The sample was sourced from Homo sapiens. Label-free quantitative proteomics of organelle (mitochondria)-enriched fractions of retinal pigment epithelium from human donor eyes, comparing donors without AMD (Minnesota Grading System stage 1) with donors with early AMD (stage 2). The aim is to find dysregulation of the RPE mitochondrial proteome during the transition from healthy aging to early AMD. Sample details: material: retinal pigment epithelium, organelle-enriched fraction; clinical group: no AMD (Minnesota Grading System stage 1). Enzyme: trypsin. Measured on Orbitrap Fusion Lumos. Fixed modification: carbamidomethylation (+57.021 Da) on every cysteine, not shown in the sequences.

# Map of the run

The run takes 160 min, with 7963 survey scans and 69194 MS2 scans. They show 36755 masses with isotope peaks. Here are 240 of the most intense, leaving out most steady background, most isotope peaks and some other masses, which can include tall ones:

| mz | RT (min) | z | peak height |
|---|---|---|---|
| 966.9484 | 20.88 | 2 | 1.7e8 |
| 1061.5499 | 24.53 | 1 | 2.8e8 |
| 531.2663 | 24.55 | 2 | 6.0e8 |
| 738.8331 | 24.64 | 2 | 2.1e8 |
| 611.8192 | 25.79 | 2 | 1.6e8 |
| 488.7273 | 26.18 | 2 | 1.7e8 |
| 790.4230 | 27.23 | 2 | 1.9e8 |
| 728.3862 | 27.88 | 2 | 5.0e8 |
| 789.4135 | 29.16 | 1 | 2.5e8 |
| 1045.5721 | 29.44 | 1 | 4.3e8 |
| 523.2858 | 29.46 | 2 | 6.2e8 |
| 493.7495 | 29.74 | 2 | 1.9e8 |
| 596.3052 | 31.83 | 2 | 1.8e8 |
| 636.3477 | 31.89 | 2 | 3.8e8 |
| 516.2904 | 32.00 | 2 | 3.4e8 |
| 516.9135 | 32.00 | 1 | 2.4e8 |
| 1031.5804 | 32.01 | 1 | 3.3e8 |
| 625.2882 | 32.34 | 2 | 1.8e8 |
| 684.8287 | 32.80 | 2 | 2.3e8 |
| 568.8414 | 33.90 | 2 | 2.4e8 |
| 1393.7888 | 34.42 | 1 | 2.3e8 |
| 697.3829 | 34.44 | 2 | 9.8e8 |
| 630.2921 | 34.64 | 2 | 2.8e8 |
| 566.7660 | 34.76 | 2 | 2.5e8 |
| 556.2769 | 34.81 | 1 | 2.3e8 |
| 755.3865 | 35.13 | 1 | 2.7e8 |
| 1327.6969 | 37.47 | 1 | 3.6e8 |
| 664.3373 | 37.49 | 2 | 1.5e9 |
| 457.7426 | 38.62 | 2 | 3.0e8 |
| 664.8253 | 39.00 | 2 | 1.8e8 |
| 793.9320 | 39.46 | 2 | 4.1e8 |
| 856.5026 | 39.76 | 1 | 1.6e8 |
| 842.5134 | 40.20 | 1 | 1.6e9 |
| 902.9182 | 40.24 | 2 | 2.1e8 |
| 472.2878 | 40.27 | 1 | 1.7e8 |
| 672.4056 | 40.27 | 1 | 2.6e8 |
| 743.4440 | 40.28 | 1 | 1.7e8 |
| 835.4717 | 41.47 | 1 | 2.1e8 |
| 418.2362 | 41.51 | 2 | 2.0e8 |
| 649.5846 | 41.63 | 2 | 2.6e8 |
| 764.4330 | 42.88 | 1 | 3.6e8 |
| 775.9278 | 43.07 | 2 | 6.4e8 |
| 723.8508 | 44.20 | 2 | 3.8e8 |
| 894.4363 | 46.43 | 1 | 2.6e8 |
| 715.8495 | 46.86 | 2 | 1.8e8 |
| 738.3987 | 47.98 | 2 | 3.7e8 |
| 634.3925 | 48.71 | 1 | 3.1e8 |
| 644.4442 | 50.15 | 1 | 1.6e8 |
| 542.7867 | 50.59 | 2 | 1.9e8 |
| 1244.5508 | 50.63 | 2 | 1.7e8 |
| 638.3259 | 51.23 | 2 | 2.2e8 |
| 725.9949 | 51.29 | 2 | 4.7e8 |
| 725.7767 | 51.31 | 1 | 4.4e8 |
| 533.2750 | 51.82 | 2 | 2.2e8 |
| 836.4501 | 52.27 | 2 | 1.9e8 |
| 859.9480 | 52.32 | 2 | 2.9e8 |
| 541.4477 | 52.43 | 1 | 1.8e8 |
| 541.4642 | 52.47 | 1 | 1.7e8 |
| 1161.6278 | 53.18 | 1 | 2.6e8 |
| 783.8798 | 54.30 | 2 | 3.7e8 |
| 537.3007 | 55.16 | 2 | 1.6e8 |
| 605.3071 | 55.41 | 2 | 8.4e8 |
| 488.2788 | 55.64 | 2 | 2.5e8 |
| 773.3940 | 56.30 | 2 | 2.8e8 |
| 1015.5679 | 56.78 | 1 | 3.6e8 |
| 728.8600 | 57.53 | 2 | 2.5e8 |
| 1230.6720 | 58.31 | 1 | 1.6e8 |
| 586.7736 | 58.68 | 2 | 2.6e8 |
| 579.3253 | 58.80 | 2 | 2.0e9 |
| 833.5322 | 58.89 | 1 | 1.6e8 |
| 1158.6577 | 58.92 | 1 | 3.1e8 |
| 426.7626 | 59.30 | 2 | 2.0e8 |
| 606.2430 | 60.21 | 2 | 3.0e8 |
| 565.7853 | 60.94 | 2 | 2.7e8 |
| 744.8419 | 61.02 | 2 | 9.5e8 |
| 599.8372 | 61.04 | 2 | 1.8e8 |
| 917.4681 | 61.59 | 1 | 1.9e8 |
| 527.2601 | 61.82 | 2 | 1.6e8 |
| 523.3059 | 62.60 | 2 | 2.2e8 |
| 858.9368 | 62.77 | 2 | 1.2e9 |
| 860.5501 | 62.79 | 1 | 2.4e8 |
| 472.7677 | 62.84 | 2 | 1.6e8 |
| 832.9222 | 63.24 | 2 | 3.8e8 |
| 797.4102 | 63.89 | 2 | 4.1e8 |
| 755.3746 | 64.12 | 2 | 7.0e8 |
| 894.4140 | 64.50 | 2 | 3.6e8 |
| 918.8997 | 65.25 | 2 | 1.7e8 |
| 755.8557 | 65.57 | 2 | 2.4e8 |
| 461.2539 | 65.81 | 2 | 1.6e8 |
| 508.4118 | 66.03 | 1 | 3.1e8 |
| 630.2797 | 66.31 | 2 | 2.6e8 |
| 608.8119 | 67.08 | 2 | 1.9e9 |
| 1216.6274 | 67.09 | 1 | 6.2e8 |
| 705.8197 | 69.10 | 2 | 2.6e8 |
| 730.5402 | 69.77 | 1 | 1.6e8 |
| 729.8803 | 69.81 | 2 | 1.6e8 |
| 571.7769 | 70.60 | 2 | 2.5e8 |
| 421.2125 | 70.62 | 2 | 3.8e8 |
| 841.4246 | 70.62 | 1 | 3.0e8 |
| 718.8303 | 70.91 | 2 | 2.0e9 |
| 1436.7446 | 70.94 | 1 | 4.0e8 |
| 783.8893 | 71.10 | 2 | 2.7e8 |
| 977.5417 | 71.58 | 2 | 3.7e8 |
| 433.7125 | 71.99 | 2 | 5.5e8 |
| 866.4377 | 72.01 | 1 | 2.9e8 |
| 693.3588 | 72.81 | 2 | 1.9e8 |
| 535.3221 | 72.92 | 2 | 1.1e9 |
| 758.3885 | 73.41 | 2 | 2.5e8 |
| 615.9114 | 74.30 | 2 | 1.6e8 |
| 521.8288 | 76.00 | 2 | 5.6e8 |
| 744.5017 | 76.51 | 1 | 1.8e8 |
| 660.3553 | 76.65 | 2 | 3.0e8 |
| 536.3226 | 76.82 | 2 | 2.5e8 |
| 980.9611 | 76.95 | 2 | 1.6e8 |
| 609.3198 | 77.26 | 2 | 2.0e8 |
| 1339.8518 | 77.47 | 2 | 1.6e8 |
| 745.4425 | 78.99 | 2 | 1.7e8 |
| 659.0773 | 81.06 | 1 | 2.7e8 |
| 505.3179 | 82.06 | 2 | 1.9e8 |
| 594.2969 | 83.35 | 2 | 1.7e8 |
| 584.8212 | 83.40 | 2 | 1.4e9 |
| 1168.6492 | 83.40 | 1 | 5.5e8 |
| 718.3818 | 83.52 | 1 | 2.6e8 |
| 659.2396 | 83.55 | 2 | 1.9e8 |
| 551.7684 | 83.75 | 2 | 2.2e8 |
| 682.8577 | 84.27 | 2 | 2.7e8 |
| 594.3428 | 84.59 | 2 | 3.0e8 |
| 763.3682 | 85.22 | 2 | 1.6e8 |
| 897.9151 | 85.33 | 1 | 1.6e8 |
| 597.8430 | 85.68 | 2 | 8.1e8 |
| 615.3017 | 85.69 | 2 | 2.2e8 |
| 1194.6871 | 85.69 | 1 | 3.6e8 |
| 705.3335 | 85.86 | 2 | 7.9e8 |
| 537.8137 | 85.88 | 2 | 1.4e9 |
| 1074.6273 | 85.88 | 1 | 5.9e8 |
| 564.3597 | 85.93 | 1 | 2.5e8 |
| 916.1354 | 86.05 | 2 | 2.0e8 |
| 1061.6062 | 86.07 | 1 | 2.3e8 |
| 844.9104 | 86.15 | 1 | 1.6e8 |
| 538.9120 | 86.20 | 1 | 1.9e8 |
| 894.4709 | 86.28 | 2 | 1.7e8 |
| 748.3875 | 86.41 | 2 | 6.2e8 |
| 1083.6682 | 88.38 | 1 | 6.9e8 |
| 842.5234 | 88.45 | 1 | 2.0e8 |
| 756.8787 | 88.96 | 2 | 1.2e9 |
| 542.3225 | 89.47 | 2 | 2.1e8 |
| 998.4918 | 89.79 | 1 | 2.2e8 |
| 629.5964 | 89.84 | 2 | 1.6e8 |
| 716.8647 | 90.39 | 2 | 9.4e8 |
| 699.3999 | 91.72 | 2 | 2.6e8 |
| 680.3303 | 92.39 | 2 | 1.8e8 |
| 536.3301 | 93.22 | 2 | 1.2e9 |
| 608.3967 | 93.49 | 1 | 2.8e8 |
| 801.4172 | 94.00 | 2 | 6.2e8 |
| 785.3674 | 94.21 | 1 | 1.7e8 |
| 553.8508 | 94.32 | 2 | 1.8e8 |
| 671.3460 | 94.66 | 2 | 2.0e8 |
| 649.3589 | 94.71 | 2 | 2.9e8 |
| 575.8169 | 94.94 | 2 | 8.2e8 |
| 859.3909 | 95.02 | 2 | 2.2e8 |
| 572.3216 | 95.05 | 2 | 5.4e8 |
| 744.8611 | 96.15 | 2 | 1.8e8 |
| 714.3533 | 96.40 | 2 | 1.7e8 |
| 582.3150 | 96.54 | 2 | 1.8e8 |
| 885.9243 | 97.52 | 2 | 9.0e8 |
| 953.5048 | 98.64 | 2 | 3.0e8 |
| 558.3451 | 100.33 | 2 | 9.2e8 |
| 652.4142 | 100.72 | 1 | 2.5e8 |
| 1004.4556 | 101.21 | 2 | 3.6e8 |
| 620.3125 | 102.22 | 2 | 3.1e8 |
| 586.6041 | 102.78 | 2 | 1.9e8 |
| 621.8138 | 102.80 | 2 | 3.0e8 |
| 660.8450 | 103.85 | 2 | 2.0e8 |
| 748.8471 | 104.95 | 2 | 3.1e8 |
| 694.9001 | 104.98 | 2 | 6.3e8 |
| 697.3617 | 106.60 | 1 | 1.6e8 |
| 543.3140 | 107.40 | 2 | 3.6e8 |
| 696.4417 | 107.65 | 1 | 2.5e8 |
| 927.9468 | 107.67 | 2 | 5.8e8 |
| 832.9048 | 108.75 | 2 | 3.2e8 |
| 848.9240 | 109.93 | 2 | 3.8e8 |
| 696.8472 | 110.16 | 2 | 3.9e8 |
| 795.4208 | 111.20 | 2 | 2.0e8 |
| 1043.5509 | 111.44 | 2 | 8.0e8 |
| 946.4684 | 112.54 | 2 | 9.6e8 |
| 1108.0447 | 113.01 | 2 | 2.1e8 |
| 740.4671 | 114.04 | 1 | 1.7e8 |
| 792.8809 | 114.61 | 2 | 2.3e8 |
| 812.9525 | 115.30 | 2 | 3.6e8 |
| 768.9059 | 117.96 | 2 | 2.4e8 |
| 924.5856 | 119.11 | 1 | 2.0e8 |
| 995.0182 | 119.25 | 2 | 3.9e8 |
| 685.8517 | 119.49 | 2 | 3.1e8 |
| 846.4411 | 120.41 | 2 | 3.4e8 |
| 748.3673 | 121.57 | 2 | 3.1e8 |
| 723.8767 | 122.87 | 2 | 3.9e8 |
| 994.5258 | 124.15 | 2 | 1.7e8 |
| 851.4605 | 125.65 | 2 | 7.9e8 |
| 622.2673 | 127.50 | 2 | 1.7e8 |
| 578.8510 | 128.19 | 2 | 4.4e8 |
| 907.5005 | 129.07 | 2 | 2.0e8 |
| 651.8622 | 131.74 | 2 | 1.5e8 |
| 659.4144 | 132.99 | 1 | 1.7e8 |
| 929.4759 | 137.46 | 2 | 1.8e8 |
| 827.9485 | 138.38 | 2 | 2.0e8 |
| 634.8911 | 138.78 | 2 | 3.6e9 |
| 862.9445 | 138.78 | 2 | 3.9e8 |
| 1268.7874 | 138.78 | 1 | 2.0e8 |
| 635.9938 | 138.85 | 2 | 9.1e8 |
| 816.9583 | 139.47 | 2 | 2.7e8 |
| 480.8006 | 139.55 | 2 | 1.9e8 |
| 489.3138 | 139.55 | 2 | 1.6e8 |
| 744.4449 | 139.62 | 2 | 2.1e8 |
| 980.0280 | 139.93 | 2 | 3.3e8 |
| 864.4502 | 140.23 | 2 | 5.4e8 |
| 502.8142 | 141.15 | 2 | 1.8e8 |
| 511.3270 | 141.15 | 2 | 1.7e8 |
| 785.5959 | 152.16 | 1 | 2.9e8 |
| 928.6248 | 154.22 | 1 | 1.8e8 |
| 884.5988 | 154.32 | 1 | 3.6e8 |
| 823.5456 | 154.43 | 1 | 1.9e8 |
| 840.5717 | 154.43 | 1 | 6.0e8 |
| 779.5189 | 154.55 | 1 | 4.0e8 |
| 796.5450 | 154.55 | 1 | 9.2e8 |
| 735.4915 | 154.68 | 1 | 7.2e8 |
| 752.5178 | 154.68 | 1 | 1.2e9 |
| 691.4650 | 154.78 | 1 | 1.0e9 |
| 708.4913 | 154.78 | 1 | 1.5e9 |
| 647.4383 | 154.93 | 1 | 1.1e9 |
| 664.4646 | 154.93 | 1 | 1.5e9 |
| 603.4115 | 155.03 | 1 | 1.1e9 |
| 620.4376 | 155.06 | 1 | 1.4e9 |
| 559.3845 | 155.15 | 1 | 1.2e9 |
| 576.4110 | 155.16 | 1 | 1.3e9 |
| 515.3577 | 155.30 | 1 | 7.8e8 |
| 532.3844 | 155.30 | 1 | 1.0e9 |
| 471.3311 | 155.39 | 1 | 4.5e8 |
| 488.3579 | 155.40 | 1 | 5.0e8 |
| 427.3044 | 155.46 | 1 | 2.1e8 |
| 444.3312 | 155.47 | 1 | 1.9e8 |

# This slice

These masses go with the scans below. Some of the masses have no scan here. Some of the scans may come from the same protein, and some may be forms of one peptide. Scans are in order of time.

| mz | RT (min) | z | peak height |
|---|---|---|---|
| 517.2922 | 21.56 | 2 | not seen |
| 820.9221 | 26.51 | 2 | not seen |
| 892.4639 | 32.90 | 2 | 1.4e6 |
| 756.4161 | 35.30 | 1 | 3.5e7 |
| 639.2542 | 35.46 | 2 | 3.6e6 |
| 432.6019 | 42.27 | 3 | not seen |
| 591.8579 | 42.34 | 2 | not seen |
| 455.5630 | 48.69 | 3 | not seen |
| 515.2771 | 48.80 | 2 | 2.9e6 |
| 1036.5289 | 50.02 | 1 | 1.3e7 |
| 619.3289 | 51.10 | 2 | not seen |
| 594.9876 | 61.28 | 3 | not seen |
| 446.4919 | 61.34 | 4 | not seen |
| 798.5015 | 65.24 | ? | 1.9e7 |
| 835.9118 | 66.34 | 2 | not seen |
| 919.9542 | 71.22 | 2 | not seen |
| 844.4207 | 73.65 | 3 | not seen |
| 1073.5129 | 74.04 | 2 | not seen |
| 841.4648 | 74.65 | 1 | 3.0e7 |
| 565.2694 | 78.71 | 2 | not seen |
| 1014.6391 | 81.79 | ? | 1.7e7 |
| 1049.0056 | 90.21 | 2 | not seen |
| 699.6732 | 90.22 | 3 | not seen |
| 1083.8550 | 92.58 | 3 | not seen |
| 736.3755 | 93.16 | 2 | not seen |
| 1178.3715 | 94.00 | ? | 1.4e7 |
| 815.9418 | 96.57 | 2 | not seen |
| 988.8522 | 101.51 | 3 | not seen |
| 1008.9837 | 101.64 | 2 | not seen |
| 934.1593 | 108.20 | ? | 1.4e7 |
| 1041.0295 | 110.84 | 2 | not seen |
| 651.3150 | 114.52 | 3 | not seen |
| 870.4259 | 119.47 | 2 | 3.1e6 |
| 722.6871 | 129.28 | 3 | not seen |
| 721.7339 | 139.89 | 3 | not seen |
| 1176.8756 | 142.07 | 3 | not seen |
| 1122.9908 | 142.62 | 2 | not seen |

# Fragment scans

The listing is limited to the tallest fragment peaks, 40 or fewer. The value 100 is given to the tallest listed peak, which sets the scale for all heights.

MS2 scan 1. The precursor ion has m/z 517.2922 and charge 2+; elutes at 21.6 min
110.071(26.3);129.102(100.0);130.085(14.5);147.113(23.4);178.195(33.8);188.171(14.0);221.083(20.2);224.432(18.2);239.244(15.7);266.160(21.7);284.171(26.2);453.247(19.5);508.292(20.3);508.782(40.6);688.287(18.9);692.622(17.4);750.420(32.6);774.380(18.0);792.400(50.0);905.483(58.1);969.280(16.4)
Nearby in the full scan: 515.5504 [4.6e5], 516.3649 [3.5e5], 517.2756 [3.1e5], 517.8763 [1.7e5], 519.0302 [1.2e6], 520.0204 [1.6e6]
Fragment annotation:
- y1 +K, 147.113
- y2 +H, 284.171
- y6, 792.400
- y7 +L, 905.483
- y7++, 453.247
- b6, 750.420
- y1-H2O, 129.102
- y1-NH3, 130.085
- y2-H2O, 266.160
- y6-H2O, 774.380
- precursor-H2O++, 508.292
- precursor-NH3++, 508.782
- immonium H, 110.071
Best candidate: KLEELHHK
How sure: 99%

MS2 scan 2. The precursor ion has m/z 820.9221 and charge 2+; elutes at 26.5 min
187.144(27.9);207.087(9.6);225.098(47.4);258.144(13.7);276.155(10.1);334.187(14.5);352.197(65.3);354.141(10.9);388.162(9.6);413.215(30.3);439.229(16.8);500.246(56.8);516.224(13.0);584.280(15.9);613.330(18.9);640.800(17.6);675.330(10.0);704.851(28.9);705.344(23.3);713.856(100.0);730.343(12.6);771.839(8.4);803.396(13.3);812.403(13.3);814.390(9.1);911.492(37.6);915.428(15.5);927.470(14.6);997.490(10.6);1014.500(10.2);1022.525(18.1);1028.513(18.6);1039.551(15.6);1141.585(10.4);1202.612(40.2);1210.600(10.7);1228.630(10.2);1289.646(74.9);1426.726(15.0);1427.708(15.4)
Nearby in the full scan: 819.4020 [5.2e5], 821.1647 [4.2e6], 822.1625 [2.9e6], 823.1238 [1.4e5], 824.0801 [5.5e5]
Fragment annotation:
- y2 +EK, 276.155
- y3 +H, 413.215
- y4 +S, 500.246
- y5 +I, 613.330
- y8 +GQI, 911.492
- y9 +Q, 1039.551
- y10 +Y, 1202.612
- y11 +S, 1289.646
- y12++ +H, 713.856
- b3 +TIH, 352.197
- b4 +S, 439.229
- b6 +YQ, 730.343
- b8 +GQ, 915.428
- b9 +I, 1028.513
- b11 +IS, 1228.630
- y2-H2O, 258.144
- y9-NH3, 1022.525
- y12-H2O++, 704.851
- y12-NH3++, 705.344
- b3-H2O, 334.187
- b5-H2O, 584.280
- a2, 187.144
- precursor-NH3++, 812.403
- HS-H2O internal, 207.087
- HS internal, 225.098
- SHE internal, 354.141
- HSY internal, 388.162
Best candidate: TIHSYQGQIISHEK
How sure: 99%

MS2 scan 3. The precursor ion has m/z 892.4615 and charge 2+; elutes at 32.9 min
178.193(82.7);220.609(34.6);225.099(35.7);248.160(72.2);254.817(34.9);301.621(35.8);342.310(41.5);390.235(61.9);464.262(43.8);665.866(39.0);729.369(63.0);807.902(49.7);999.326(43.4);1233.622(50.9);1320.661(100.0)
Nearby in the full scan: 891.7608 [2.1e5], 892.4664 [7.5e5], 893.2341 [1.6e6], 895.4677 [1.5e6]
Fragment annotation:
- y2 +TK, 248.160
- y4 +AA, 390.235
- y12, 1233.622
- y13 +S, 1320.661
- y14++ +H, 729.369
- b5, 464.262
- HS internal, 225.099
Best candidate: AALAHSEEVTASQVAATK
How sure: 90%

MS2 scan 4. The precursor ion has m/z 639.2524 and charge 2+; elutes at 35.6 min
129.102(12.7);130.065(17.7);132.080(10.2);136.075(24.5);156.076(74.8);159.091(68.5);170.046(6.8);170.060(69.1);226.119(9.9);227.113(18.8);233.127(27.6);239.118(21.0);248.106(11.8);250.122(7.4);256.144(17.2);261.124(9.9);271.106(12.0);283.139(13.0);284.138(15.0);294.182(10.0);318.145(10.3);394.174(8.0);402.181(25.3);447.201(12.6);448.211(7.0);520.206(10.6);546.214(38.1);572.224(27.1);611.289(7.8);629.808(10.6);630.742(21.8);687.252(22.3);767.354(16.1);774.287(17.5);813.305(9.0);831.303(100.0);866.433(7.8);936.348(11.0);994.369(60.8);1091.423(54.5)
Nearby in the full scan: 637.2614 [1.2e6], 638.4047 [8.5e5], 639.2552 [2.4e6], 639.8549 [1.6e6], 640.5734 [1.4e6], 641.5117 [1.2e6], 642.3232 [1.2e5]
Fragment annotation:
- y1 +H, 156.076
- y2 +A, 227.113
- y5 +GCQ, 572.224
- y6 +D, 687.252
- y7 +S, 774.287
- y8 +G, 831.303
- y9 +Y, 994.369
- y10 +P, 1091.423
- y10++, 546.214
- b2 +WP, 284.138
- b3 +Y, 447.201
- a2, 256.144
- precursor-NH3++, 630.742
- PY-CO internal, 233.127
- PY internal, 261.124
- PYG internal, 318.145
- PYGSD internal, 520.206
- immonium Y, 136.075
- immonium W, 159.091
Best candidate: WPYGSDGCQAH
How sure: 99%

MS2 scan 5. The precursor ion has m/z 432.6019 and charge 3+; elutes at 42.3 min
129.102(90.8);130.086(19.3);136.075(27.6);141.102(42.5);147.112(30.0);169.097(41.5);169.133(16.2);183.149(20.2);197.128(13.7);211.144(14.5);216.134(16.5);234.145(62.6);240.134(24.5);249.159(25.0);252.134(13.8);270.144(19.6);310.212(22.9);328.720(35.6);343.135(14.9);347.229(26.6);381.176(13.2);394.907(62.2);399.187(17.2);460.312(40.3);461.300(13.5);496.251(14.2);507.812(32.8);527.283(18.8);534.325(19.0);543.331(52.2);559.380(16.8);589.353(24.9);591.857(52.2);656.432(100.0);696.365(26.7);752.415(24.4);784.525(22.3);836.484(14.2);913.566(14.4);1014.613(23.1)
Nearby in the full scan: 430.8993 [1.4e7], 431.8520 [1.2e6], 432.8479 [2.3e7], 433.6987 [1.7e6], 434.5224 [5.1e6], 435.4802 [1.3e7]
Fragment annotation:
- y1 +K, 147.112
- y2 +S, 234.145
- y3 +L, 347.229
- y4 +L, 460.312
- y5 +V, 559.380
- y6 +P, 656.432
- y6++, 328.720
- y7 +K, 784.525
- y8 +E, 913.566
- y9 +T, 1014.613
- y9++, 507.812
- y10++ +A, 543.331
- y11++ +P, 591.857
- y11+++, 394.907
- b2 +LP, 211.144
- b8, 836.484
- y1-H2O, 129.102
- y1-NH3, 130.086
- y2-H2O, 216.134
- y10-H2O++, 534.325
- a2, 183.149
- PA-CO internal, 141.102
- PA internal, 169.097
- PV-CO internal, 169.133
- PV internal, 197.128
- PAT-H2O internal, 252.134
- PAT internal, 270.144
- PVL internal, 310.212
- PATE internal, 399.187
- PATEK internal, 527.283
Best candidate: LPATEKPVLLSK
How sure: 99%

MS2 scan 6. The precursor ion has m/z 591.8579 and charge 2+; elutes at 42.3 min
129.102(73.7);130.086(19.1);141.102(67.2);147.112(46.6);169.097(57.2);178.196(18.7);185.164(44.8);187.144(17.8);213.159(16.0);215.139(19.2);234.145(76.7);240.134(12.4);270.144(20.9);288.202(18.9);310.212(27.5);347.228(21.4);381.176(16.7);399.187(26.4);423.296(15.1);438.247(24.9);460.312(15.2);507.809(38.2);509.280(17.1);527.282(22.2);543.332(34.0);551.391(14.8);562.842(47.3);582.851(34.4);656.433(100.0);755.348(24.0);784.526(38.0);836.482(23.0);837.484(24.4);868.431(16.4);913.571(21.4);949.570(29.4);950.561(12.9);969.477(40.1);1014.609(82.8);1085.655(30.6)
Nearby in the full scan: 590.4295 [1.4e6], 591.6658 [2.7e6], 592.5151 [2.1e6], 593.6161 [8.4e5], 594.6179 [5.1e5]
Relative to scan 5, the neutral mass is about 113.08 Da lighter. The peaks in common include that scan's y3, y4, y6, y7, y8, y9, y9++ and y10++.
Fragment annotation:
- y1 +K, 147.112
- y2 +S, 234.145
- y3 +L, 347.228
- y4 +L, 460.312
- y6 +PV, 656.433
- y7 +K, 784.526
- y8 +E, 913.571
- y9 +T, 1014.609
- y9++, 507.809
- y10 +A, 1085.655
- y10++, 543.332
- b2 +PA, 169.097
- b3 +T, 270.144
- b4 +E, 399.187
- b5 +K, 527.282
- b8 +PVL, 836.482
- b9 +L, 949.570
- y1-H2O, 129.102
- y1-NH3, 130.086
- b4-H2O, 381.176
- a2, 141.102
- precursor-H2O++, 582.851
- VL-CO internal, 185.164
- VL internal, 213.159
- PVL internal, 310.212
- PVLL internal, 423.296
- b8 M+1, 837.484
Best candidate: PATEKPVLLSK
How sure: 99%

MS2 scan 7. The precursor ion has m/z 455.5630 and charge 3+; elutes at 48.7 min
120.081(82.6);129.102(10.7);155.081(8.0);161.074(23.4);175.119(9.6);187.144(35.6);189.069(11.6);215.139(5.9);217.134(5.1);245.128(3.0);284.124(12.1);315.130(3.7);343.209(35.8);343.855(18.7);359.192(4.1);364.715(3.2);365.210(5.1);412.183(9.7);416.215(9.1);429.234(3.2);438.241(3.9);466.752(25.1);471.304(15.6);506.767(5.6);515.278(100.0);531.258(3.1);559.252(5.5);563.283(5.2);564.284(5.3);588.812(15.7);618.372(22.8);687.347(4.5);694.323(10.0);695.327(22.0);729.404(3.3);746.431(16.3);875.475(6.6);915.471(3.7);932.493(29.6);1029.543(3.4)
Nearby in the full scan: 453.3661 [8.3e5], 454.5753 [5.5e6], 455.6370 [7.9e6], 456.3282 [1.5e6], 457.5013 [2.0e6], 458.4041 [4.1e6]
Fragment annotation:
- y1 +R, 175.119
- y3 +PA, 343.209
- y4 +K, 471.304
- y5 +F, 618.372
- y6 +Q, 746.431
- y7 +E, 875.475
- y7++, 438.241
- y8 +G, 932.493
- y8++, 466.752
- y9 +P, 1029.543
- y9++, 515.278
- y9+++, 343.855
- y10++ +F, 588.812
- b2 +GM, 189.069
- y6-NH3, 729.404
- y6-NH3++, 365.210
- y7-H2O++, 429.234
- y8-NH3, 915.471
- y9-NH3++, 506.767
- a2, 161.074
- PG internal, 155.081
- FP-CO internal, 217.134
- FP internal, 245.128
- PGE internal, 284.124
- GEQ internal, 315.130
- PGEQ internal, 412.183
- PGEQF internal, 559.252
- PGEQFK internal, 687.347
- immonium F, 120.081
Best candidate: GMFPGEQFKPAR
How sure: 99%

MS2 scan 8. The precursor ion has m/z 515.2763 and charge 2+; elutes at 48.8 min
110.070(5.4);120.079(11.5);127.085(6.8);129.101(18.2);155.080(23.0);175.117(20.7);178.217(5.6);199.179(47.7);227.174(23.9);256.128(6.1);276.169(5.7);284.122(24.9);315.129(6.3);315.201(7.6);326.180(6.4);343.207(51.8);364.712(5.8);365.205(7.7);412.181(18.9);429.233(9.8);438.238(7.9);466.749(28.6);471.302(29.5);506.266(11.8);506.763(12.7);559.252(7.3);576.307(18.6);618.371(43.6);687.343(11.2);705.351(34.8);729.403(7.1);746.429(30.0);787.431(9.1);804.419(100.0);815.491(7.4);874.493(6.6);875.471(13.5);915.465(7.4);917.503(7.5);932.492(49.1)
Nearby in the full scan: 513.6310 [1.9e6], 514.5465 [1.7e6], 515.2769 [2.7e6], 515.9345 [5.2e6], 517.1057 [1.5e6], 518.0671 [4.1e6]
Against scan 7, the neutral mass is about 335.13 Da lighter. Recurring here: that scan's y3, y4, y5, y6, y7, y7++, y8 and y8++.
Fragment annotation:
- y1 +R, 175.117
- y3 +PA, 343.207
- y4 +K, 471.302
- y5 +F, 618.371
- y6 +Q, 746.429
- y7 +E, 875.471
- y7++, 438.238
- y8 +G, 932.492
- y8++, 466.749
- b2 +PG, 155.080
- b3 +E, 284.122
- b4 +Q, 412.181
- b5 +F, 559.252
- b6 +K, 687.343
- y3-NH3, 326.180
- y6-NH3, 729.403
- y6-NH3++, 365.205
- y7-H2O++, 429.233
- y8-NH3, 915.465
- a2, 127.085
- a3, 256.128
- precursor-H2O++, 506.266
- precursor-NH3++, 506.763
- FK internal, 276.169
- GEQ internal, 315.129
- immonium F, 120.079
Best candidate: PGEQFKPAR
How sure: 99%

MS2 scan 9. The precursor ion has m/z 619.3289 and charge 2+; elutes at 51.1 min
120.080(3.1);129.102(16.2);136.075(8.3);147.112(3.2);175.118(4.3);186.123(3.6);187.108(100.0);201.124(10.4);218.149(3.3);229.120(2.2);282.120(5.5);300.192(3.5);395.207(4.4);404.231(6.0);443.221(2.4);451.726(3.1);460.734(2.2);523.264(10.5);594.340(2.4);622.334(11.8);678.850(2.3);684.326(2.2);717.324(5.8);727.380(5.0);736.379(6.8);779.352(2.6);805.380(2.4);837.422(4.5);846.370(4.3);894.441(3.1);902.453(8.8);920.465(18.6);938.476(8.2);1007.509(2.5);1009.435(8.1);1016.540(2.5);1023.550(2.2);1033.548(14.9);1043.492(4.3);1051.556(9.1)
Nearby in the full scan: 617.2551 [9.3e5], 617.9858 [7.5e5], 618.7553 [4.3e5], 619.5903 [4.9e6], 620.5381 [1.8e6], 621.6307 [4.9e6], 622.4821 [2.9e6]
Fragment annotation:
- y2 +PA, 187.108
- y3 +L, 300.192
- b3 +SGH, 282.120
- b4 +L, 395.207
- b5 +Q, 523.264
- b6 +V, 622.334
- b7 +N, 736.379
- b8 +T, 837.422
- b9 +T, 938.476
- b10 +L, 1051.556
- b9-H2O, 920.465
- b9-H2O++, 460.734
- b10-H2O, 1033.548
- a6, 594.340
Best candidate: SGHLQVNTTLPA
How sure: 99%

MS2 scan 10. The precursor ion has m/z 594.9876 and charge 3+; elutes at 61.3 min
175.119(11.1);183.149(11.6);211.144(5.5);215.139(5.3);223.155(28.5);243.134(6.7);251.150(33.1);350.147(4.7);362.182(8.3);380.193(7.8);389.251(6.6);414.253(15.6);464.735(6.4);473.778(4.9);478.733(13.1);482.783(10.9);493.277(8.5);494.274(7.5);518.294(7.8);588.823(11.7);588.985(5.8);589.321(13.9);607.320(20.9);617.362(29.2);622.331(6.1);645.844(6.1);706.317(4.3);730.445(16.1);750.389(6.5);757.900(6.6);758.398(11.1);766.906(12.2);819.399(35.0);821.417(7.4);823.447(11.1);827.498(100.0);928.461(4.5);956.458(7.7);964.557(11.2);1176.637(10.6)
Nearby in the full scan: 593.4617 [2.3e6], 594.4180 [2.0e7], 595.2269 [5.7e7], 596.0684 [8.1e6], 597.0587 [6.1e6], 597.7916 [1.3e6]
Fragment annotation:
- y1 +R, 175.119
- y3 +TL, 389.251
- y4 +E, 518.294
- y5 +V, 617.362
- y6 +I, 730.445
- y7 +P, 827.498
- y7++, 414.253
- y8 +H, 964.557
- y8++, 482.783
- y10 +PD, 1176.637
- y10++, 588.823
- y11++ +N, 645.844
- y13++ +EI, 766.906
- y14++ +L, 823.447
- b2 +HL, 251.150
- b3 +E, 380.193
- b4 +I, 493.277
- b5 +N, 607.320
- b7 +PD, 819.399
- b8 +H, 956.458
- b8++, 478.733
- y8-H2O++, 473.778
- y13-H2O++, 757.900
- y13-NH3++, 758.398
- b3-H2O, 362.182
- a2, 223.155
- a8, 928.461
- precursor-H2O+++, 588.985
- PI-CO internal, 183.149
- PI internal, 211.144
- TL internal, 215.139
- LE internal, 243.134
- PDH internal, 350.147
- y10++ M+1, 589.321
Best candidate: HLEINPDHPIVETLR
How sure: 99%

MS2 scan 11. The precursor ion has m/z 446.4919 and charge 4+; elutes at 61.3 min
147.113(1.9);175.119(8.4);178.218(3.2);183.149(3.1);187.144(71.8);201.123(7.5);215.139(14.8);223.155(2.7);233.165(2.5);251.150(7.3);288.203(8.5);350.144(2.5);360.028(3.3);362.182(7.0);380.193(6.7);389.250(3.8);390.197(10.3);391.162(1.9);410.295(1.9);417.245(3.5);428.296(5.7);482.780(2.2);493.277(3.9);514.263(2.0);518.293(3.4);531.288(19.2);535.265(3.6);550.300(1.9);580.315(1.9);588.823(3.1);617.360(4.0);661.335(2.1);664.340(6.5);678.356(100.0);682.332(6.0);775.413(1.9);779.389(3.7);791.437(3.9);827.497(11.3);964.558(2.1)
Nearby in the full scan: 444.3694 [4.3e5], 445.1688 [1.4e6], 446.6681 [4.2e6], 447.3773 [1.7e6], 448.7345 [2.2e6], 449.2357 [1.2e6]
Same neutral mass as scan 10, in a different charge state and at about the same time. The peaks in common include scan 10's y1, y3, y4, y5, y7, y8, y8++ and y10++.
Fragment annotation:
- y1 +R, 175.119
- y2 +L, 288.203
- y3 +T, 389.250
- y4 +E, 518.293
- y5 +V, 617.360
- y7 +PI, 827.497
- y8 +H, 964.558
- y8++, 482.780
- y10++ +PD, 588.823
- b2 +HL, 251.150
- b3 +E, 380.193
- b4 +I, 493.277
- y9-H2O++, 531.288
- b3-H2O, 362.182
- a2, 223.155
- PDH internal, 350.144
Best candidate: HLEINPDHPIVETLR
How sure: 99%

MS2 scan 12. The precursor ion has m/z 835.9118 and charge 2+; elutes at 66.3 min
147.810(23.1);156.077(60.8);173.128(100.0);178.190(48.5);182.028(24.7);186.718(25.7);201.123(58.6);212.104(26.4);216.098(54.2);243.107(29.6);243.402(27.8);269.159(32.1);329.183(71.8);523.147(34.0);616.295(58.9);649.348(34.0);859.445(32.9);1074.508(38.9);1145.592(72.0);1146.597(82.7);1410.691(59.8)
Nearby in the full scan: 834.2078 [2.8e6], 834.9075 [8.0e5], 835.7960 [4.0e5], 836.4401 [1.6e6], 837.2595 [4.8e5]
Fragment annotation: -
Best candidate: no reliable match

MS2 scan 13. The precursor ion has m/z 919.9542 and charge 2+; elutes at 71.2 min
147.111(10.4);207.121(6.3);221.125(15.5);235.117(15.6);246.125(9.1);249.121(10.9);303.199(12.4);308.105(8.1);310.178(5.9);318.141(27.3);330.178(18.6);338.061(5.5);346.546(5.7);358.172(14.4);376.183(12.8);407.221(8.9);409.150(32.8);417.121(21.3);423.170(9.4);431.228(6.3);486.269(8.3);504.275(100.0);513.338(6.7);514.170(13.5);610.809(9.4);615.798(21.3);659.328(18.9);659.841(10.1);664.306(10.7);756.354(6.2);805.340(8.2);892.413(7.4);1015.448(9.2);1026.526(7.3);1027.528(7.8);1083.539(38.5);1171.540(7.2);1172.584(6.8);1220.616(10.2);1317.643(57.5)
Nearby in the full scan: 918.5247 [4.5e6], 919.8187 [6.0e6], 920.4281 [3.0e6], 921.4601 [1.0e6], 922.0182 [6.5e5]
Fragment annotation:
- y1 +K, 147.111
- y3 +GV, 303.199
- y5 +PI, 513.338
- y12, 1026.526
- y13 +G, 1083.539
- y14 +H, 1220.616
- y14++, 610.809
- y15 +P, 1317.643
- y15++, 659.328
- b2 +TF, 249.121
- b3 +C, 409.150
- b6 +IPH, 756.354
- a2, 221.125
- y12 M+1, 1027.528
Best candidate: TFCIPHGGGGPGMGPIGVK
How sure: 99%

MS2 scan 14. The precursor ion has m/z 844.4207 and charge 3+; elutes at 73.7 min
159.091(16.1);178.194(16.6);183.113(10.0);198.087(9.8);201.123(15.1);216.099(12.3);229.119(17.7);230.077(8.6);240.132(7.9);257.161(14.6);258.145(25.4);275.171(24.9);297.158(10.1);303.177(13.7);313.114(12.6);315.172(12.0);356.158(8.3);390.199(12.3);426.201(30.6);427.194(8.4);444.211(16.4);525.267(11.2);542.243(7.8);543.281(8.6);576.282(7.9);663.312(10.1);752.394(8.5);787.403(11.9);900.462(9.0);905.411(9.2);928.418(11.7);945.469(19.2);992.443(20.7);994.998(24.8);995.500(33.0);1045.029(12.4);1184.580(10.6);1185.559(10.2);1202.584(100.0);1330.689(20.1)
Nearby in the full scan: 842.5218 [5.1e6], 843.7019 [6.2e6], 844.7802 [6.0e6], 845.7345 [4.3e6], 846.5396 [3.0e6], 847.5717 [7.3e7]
Fragment annotation:
- y2 +QK, 275.171
- y3 +D, 390.199
- y4 +W, 576.282
- y5 +S, 663.312
- y7 +NQ, 905.411
- y8 +S, 992.443
- y10 +PI, 1202.584
- y11 +K, 1330.689
- y16++, 945.469
- y17++ +V, 994.998
- b2 +LD, 229.119
- b4 +NT, 444.211
- b5 +V, 543.281
- y2-H2O, 257.161
- y2-NH3, 258.145
- y10-NH3, 1185.559
- b4-H2O, 426.201
- b5-H2O, 525.267
- b11-NH3, 1184.580
- a2, 201.123
- a3, 315.172
- NT-H2O internal, 198.087
- NT internal, 216.099
- DN internal, 230.077
- immonium W, 159.091
- y17++ M+1, 995.500
Best candidate: LDNTVVGQTSWKPISNQSWDQK
How sure: 99%

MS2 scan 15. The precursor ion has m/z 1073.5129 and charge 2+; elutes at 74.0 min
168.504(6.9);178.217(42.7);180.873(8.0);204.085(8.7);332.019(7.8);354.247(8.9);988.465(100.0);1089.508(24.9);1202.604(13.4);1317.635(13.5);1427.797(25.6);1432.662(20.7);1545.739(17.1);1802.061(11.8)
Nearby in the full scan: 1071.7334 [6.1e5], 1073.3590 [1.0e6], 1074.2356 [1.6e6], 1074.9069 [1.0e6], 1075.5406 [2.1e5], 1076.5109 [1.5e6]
Fragment annotation:
- y10, 988.465
- y11 +T, 1089.508
- y12 +L, 1202.604
- y13 +D, 1317.635
- y14 +D, 1432.662
- y15 +L, 1545.739
Best candidate: ARSVDALDDLTPPSTAESGSR via the M+1 peak
How sure: 90%

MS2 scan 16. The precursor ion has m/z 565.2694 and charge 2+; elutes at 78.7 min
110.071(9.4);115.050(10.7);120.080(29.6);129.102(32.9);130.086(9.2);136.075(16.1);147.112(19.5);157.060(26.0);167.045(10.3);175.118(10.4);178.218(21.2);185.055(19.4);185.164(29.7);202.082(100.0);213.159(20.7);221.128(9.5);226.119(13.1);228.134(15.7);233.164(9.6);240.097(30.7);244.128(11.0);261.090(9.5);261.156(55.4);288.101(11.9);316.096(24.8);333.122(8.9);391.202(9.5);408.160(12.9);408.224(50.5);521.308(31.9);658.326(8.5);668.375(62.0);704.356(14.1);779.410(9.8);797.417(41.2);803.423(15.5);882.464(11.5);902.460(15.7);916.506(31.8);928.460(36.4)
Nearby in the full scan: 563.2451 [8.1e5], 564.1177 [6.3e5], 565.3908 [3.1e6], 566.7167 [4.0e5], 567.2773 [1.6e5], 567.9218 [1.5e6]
Fragment annotation:
- y1 +K, 147.112
- y2 +N, 261.156
- y3 +F, 408.224
- y4 +L, 521.308
- y5 +F, 668.375
- y6 +E, 797.417
- y7 +M, 928.460
- b2 +SN, 202.082
- b3 +M, 333.122
- y1-H2O, 129.102
- y1-NH3, 130.086
- y2-NH3, 244.128
- y6-H2O, 779.410
- b2-NH3, 185.055
- b3-NH3, 316.096
- ME internal, 261.090
- MEF internal, 408.160
- immonium F, 120.080
Best candidate: SNMEFLFNK
How sure: 99%

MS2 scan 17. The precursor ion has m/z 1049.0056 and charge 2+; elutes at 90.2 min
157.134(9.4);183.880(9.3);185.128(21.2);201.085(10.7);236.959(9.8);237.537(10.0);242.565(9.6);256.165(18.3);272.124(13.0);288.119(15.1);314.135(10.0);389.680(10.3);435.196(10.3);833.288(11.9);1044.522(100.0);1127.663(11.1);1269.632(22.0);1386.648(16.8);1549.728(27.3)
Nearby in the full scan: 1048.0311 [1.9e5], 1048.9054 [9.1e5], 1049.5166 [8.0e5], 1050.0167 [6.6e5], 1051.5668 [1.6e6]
Fragment annotation:
- y8, 1044.522
- y12, 1549.728
- b2 +IA, 185.128
- b3 +A, 256.165
- a2, 157.134
- AAE internal, 272.124
Best candidate: IAAEYYDNLPHYNSWIK
How sure: 90%

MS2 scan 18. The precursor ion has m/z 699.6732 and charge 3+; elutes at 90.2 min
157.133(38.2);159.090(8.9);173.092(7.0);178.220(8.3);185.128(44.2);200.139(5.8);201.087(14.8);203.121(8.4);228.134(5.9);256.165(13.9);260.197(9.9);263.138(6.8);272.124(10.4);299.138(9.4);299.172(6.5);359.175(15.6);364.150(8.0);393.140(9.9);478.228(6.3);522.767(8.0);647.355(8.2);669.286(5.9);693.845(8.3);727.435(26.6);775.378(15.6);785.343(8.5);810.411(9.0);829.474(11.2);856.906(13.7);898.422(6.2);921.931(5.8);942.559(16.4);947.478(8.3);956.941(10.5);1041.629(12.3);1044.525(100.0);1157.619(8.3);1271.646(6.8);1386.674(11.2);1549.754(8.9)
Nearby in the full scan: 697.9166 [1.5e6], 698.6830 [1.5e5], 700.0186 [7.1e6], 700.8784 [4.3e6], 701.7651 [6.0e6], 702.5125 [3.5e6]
The same neutral mass as scan 17, at another charge and at about the same time. Recurring here: scan 17's b2, b3, y8 and y12.
Fragment annotation:
- y2 +IK, 260.197
- y5 +NSW, 647.355
- y6 +Y, 810.411
- y7 +H, 947.478
- y8 +P, 1044.525
- y8++, 522.767
- y9 +L, 1157.619
- y10 +N, 1271.646
- y11 +D, 1386.674
- y11++, 693.845
- y12 +Y, 1549.754
- y12++, 775.378
- y13++ +Y, 856.906
- y15++ +AE, 956.941
- b2 +IA, 185.128
- b3 +A, 256.165
- a2, 157.133
- AE-CO internal, 173.092
- NL-CO internal, 200.139
- AE internal, 201.087
- NL internal, 228.134
- AAE internal, 272.124
- AEY internal, 364.150
- YDN internal, 393.140
- immonium W, 159.090
Best candidate: IAAEYYDNLPHYNSWIK
How sure: 99%
Likely also present: VMQVLNADAIVVK, 2+, precursor 700.40. Ions: b3 359.175, y8 829.474, y9 942.559, y10 1041.629

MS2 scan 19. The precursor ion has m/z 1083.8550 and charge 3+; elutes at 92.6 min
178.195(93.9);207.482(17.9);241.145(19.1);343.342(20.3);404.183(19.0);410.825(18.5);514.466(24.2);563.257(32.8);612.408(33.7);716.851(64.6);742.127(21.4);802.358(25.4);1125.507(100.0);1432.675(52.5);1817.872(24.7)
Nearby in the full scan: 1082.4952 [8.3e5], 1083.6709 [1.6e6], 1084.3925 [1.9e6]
Fragment annotation:
- y8, 802.358
- y11 +PPE, 1125.507
- y11++, 563.257
- y14++ +PPL, 716.851
- b18, 1817.872
Best candidate: VGGVSPEEHPAPEVSTPFPPLPPEPEGGGEEK
How sure: 60%
Other possibilities: other (40%)

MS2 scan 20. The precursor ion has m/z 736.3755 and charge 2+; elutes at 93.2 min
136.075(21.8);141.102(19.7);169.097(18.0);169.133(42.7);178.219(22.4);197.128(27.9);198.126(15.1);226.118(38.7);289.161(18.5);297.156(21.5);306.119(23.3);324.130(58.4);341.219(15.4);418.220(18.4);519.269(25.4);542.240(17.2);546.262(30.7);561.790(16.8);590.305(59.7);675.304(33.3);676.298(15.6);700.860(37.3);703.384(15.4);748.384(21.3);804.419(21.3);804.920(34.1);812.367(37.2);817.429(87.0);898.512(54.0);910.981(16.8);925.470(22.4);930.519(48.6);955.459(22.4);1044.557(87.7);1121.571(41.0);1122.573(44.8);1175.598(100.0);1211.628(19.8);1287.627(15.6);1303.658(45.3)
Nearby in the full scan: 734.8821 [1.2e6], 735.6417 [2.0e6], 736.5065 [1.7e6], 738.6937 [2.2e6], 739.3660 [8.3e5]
Fragment annotation:
- y3 +WGR, 418.220
- y4 +T, 519.269
- y5 +A, 590.305
- y6 +I, 703.384
- y7 +N, 817.429
- y8 +I, 930.519
- y9 +N, 1044.557
- y10 +M, 1175.598
- y11 +Q, 1303.658
- y12++ +P, 700.860
- b2 +AP, 169.097
- b3 +Q, 297.156
- b5 +MN, 542.240
- a2, 141.102
- PQ-CO internal, 198.126
- PQ internal, 226.118
- INI internal, 341.219
Best candidate: APQMNINIATWGR
How sure: 99%

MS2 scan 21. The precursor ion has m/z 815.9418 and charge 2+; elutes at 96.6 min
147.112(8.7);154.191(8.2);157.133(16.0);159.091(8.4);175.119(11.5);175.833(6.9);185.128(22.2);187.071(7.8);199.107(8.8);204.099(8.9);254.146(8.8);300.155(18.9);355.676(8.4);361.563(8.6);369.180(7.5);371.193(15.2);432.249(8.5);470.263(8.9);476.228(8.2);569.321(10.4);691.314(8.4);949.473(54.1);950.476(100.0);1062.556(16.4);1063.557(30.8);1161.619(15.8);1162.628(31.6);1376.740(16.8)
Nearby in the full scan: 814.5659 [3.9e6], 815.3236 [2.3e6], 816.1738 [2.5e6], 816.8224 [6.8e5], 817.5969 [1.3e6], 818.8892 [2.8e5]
Fragment annotation:
- y1 +R, 175.119
- y4 +GIS, 432.249
- y8, 949.473
- y9 +I, 1062.556
- y10 +V, 1161.619
- b2 +AL, 185.128
- b4 +AD, 371.193
- b5 +V, 470.263
- b6 +V, 569.321
- a2, 157.133
- LAD internal, 300.155
Best candidate: ALADVVIPQEYGISR
How sure: 98%

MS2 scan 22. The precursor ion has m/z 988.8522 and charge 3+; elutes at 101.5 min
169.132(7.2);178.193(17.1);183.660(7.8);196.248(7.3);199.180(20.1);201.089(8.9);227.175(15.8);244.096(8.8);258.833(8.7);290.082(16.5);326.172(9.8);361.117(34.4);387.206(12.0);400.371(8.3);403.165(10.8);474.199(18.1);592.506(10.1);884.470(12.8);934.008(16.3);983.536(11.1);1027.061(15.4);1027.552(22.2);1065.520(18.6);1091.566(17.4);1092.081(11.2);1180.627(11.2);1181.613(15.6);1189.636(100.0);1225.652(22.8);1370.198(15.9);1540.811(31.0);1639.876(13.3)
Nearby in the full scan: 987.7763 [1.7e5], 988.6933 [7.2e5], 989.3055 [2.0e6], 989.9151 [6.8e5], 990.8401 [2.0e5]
Fragment annotation:
- y15, 1540.811
- y16 +V, 1639.876
- y17++ +Q, 884.470
- y18++ +V, 934.008
- y19++ +V, 983.536
- y20++ +S, 1027.061
- y21++ +E, 1091.566
- y23++ +PV, 1189.636
- b2 +IL, 227.175
- b3 +C, 387.206
- y23-H2O++, 1180.627
- a2, 199.180
- EA internal, 201.089
- CE internal, 290.082
- PVE internal, 326.172
- CEA internal, 361.117
- LCE internal, 403.165
- LCEA internal, 474.199
Best candidate: ILCEAPVESVVQVSGTVISRPAGQENPK
How sure: 90%

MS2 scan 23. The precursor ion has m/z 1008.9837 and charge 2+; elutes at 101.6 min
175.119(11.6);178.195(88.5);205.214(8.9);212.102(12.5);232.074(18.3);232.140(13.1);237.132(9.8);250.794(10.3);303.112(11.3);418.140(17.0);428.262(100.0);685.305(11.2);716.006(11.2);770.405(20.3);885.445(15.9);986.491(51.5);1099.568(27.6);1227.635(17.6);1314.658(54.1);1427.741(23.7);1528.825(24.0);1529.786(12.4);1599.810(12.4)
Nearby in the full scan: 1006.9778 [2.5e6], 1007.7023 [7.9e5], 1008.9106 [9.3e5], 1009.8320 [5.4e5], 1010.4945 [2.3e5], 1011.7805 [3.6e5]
Fragment annotation:
- y1 +R, 175.119
- y2 +G, 232.140
- y4 +PV, 428.262
- y7 +NID, 770.405
- y8 +N(deam), 885.445
- y9 +T, 986.491
- y10 +I, 1099.568
- y11 +Q, 1227.635
- y12 +S, 1314.658
- y13 +L, 1427.741
- y15 +AT, 1599.810
- b2 +AC, 232.074
- b3 +A, 303.112
- b4 +D, 418.140
- b7-H2O, 685.305
Best candidate: ACADATLSQITN(deam)NIDPVGR
How sure: 90%
Other possibilities: ACADATLSQITNN(deam)IDPVGR (10%)

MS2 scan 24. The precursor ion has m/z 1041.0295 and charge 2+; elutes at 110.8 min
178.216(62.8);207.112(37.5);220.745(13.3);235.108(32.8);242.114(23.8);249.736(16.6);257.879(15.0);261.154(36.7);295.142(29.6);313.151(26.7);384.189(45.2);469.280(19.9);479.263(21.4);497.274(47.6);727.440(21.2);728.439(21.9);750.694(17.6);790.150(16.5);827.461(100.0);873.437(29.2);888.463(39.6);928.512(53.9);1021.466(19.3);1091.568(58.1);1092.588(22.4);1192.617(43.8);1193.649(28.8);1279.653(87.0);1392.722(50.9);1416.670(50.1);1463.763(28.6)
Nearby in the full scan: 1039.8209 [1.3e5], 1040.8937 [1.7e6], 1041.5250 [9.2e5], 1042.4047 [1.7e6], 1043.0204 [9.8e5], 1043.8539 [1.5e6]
Fragment annotation:
- y2 +NK, 261.154
- y7, 827.461
- y8 +T, 928.512
- y9 +Y, 1091.568
- y10 +T, 1192.617
- y11 +S, 1279.653
- y12 +L, 1392.722
- y13 +A, 1463.763
- y17++, 888.463
- b2 +SF, 235.108
- a2, 207.112
- PGS internal, 242.114
- APGS internal, 313.151
- PGSAA internal, 384.189
- PGSAAL internal, 497.274
Best candidate: SFAPGSAALSTYTPENLLNK
How sure: 99%

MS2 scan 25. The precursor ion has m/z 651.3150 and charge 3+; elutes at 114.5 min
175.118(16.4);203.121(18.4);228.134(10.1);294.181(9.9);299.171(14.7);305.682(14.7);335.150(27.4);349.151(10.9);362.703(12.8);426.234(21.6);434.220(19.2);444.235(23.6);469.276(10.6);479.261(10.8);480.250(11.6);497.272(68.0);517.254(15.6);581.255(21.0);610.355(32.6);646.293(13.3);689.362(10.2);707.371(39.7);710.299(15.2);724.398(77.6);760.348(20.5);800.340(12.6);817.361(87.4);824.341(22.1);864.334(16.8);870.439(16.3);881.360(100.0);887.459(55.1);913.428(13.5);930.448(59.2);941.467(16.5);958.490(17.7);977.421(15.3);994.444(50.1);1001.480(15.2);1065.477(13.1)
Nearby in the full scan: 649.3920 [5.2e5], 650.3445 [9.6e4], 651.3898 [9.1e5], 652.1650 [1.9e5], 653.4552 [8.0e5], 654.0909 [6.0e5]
Fragment annotation:
- y1 +R, 175.118
- y2 +C, 335.150
- y3 +V, 434.220
- y4 +M(ox), 581.255
- y5 +E, 710.299
- y6 +N, 824.341
- y7 +G, 881.360
- y8 +L, 994.444
- y9 +A, 1065.477
- b4, 426.234
- b5 +A, 497.272
- b6 +I, 610.355
- b7 +N, 724.398
- b8 +Y, 887.459
- b9 +A, 958.490
- y4-CH4SO, 517.254
- y5-CH4SO, 646.293
- y7-CH4SO, 817.361
- y7-NH3, 864.334
- y8-CH4SO, 930.448
- y8-NH3, 977.421
- y9-CH4SO, 1001.480
- b3-H2O, 294.181
- b5-H2O, 479.261
- b5-NH3, 480.250
- b7-NH3, 707.371
- b8-NH3, 870.439
- b9-NH3, 941.467
- a5, 469.276
- IN internal, 228.134
- INA internal, 299.171
- NYA internal, 349.151
Best candidate: PTINAINYALGNEM(ox)VCR
How sure: 99%

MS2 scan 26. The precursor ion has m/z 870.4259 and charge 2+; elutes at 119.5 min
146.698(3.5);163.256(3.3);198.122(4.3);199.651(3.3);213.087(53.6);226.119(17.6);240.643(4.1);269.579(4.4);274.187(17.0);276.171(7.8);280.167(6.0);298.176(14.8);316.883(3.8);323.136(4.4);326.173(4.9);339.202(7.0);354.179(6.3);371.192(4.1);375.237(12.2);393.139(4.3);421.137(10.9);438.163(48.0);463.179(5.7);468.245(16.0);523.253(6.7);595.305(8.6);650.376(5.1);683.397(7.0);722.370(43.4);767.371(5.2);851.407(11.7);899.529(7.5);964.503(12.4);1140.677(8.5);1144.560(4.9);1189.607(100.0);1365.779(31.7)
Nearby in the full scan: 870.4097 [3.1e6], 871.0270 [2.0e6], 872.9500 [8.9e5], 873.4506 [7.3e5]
Fragment annotation:
- y6, 722.370
- y7 +E, 851.407
- y8 +L, 964.503
- y10 +PQ, 1189.607
- y10++, 595.305
- b3 +(pyro)-QNP, 323.136
- b4 +D, 438.163
- b4-NH3, 421.137
- PQ-CO internal, 198.122
- PD internal, 213.087
- PQ internal, 226.119
- IPQ internal, 339.202
- QLE internal, 371.192
- PSDY internal, 463.179
- PQLE internal, 468.245
Best candidate: (pyro)-QNPDIPQLEPSDYLK
How sure: 90%
Likely also present: FKVPQQILQGLVDVR, 2+, precursor 870.51. Ions: y2 274.187, b2 276.171, b3 375.237, y8 899.529, y10 1140.677, y12 1365.779

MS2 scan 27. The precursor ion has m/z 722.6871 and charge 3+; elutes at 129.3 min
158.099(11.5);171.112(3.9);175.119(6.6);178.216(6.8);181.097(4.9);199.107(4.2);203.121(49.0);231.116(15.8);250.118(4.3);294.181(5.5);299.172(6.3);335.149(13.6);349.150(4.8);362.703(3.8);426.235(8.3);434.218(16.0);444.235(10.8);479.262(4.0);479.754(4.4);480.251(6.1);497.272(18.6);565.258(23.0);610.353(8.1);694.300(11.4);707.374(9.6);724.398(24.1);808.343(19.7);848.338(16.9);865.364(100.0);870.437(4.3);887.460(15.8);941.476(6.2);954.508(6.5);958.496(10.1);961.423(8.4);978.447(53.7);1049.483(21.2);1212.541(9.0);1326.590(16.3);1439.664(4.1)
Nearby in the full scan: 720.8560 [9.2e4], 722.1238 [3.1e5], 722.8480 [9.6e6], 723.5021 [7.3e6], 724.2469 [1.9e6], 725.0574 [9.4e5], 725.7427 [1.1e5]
Against scan 25, this peptide measures about 214.12 Da heavier. The peaks in common include that scan's y1, y2 and y3.
Fragment annotation:
- y1 +R, 175.119
- y2 +C, 335.149
- y3 +V, 434.218
- y4 +M, 565.258
- y5 +E, 694.300
- y6 +N, 808.343
- y7 +G, 865.364
- y8 +L, 978.447
- y9 +A, 1049.483
- y10 +Y, 1212.541
- y11 +N, 1326.590
- y12 +I, 1439.664
- b2 +MV, 231.116
- b9, 954.508
- y7-NH3, 848.338
- y8-NH3, 961.423
- a2, 203.121
- LG internal, 171.112
- PT-H2O internal, 181.097
- PT internal, 199.107
- INA internal, 299.172
- NYA internal, 349.150
- PTIN internal, 426.235
- PTINA internal, 497.272
- PTINAI internal, 610.353
Best candidate: MVPTINAINYALGNEMVCR
How sure: 99%

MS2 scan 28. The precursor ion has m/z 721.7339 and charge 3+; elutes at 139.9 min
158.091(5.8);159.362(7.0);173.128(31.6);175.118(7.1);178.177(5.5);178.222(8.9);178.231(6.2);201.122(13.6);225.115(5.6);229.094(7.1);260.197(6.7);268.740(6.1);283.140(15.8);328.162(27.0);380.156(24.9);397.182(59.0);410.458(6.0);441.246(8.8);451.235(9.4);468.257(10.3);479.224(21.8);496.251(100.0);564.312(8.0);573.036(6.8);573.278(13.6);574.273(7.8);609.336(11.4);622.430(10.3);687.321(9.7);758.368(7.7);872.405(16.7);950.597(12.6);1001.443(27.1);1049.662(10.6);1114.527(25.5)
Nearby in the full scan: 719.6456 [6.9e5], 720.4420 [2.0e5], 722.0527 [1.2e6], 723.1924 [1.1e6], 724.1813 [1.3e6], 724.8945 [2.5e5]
Fragment annotation:
- y1 +R, 175.118
- y4 +PWD, 573.278
- y5 +N, 687.321
- y6 +A, 758.368
- y7 +N, 872.405
- y8 +E, 1001.443
- y9 +I, 1114.527
- b6, 622.430
- b9 +VQT, 950.597
- b10 +V, 1049.662
- y1-NH3, 158.091
- ANP internal, 283.140
- NANP internal, 397.182
Best candidate: KPLVALVQTVIENANPWDR
How sure: 99%

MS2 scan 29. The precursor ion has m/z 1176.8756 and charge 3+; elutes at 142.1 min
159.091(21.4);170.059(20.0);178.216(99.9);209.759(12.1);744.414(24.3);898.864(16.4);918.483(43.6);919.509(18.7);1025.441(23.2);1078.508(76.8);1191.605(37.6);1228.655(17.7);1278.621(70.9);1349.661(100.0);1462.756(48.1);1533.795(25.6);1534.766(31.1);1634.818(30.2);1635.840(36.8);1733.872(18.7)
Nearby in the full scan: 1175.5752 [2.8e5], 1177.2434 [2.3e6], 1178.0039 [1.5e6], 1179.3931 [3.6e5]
Fragment annotation:
- y7, 744.414
- y9 +SS, 918.483
- y10 +C, 1078.508
- y11 +I, 1191.605
- y12 +S, 1278.621
- y13 +A, 1349.661
- y14 +L, 1462.756
- y15 +A, 1533.795
- y16 +T, 1634.818
- y17 +V, 1733.872
- b19-NH3++, 1025.441
- immonium W, 159.091
Best candidate: WPYGSDGCQAHGFQGFVTALASICSSAAIAWGR
How sure: 90%

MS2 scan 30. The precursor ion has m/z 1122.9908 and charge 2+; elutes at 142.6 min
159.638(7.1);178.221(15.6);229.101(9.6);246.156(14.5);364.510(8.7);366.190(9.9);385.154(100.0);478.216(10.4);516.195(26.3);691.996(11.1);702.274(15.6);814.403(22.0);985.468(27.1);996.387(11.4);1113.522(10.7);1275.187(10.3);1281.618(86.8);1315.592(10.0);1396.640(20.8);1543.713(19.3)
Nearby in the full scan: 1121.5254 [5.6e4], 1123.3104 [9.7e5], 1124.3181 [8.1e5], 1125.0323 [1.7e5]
Fragment annotation:
- y2 +AR, 246.156
- y7, 814.403
- y9 +GN, 985.468
- y10 +Q, 1113.522
- y12 +PA, 1281.618
- y13 +D, 1396.640
- y14 +F, 1543.713
- b3 +CIQ(-nh3), 385.154
- b4 +M, 516.195
- b5 +W, 702.274
Best candidate: CIQ(-nh3)MWFDPAQGNPNEEVAR
How sure: 75%
Other possibilities: other (25%)

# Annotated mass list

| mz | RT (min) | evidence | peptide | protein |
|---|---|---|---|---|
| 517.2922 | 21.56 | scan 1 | KLEELHHK | PKN2 |
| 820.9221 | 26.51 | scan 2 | TIHSYQGQIISHEK | MIA2 |
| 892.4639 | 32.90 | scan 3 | AALAHSEEVTASQVAATK | PLEC |
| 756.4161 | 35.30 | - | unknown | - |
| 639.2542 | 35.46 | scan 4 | WPYGSDGCQAH | RGR |
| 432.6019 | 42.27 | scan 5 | LPATEKPVLLSK | HYOU1 |
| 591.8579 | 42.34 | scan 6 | PATEKPVLLSK | HYOU1 |
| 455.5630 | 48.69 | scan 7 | GMFPGEQFKPAR | AGPAT3 |
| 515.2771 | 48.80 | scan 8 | PGEQFKPAR | AGPAT3 |
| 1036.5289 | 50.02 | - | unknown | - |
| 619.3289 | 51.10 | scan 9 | SGHLQVNTTLPA | RGR |
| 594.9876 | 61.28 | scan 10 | HLEINPDHPIVETLR | HSP90AB1 |
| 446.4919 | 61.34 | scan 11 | HLEINPDHPIVETLR | HSP90AB1 |
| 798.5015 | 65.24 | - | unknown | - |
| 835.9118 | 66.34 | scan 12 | unknown | - |
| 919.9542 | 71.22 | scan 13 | TFCIPHGGGGPGMGPIGVK | GLDC |
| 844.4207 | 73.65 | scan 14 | LDNTVVGQTSWKPISNQSWDQK | PKN2 |
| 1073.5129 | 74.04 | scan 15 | ARSVDALDDLTPPSTAESGSR via the M+1 peak | LSR |
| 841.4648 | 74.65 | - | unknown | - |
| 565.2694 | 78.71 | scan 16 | SNMEFLFNK | MAGT1 |
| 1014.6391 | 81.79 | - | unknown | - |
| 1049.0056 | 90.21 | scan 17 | IAAEYYDNLPHYNSWIK | DEGS1 |
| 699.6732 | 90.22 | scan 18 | IAAEYYDNLPHYNSWIK | DEGS1 |
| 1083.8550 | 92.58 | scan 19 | VGGVSPEEHPAPEVSTPFPPLPPEPEGGGEEK (uncertain) | SSH3, if the peptide is right |
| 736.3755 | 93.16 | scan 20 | APQMNINIATWGR | PKN2 |
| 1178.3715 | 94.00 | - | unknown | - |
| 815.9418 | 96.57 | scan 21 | ALADVVIPQEYGISR | PPIP5K1 |
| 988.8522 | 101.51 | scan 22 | ILCEAPVESVVQVSGTVISRPAGQENPK | DARS2 |
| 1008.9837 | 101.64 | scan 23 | ACADATLSQITN(deam)NIDPVGR (site uncertain) | GNB1 |
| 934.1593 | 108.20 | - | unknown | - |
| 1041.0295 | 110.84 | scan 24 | SFAPGSAALSTYTPENLLNK | LRATD2 |
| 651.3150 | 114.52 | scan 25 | PTINAINYALGNEM(ox)VCR | RGR |
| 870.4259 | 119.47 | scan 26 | (pyro)-QNPDIPQLEPSDYLK | EHHADH |
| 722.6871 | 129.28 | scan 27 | MVPTINAINYALGNEMVCR | RGR |
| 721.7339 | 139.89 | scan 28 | KPLVALVQTVIENANPWDR | TDRD7 |
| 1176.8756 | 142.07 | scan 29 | WPYGSDGCQAHGFQGFVTALASICSSAAIAWGR | RGR |
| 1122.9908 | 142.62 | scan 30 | CIQ(-nh3)MWFDPAQGNPNEEVAR (uncertain) | FOLR1, if the peptide is right |

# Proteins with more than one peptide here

- Scans 1, 14 and 20: 3 peptides of Serine/threonine-protein kinase N2 (PKN2, Q16513). These scans cover residues 92-99, 399-420 and 507-519 of its 984 residues.
- Scans 4, 9, 25, 27 and 29: 5 peptides of RPE-retinal G protein-coupled receptor (RGR, P47804). These scans cover residues 81-113, 206-217 and 256-274 of its 291 residues.
- Scans 5 and 6: 2 peptides of Hypoxia up-regulated protein 1 (HYOU1, Q9Y4L1). These scans cover residues 878-889 of its 999 residues.
- Scans 7 and 8: 2 peptides of 1-acyl-sn-glycerol-3-phosphate acyltransferase gamma (AGPAT3, Q9NRZ7). These scans cover residues 292-303 of its 376 residues.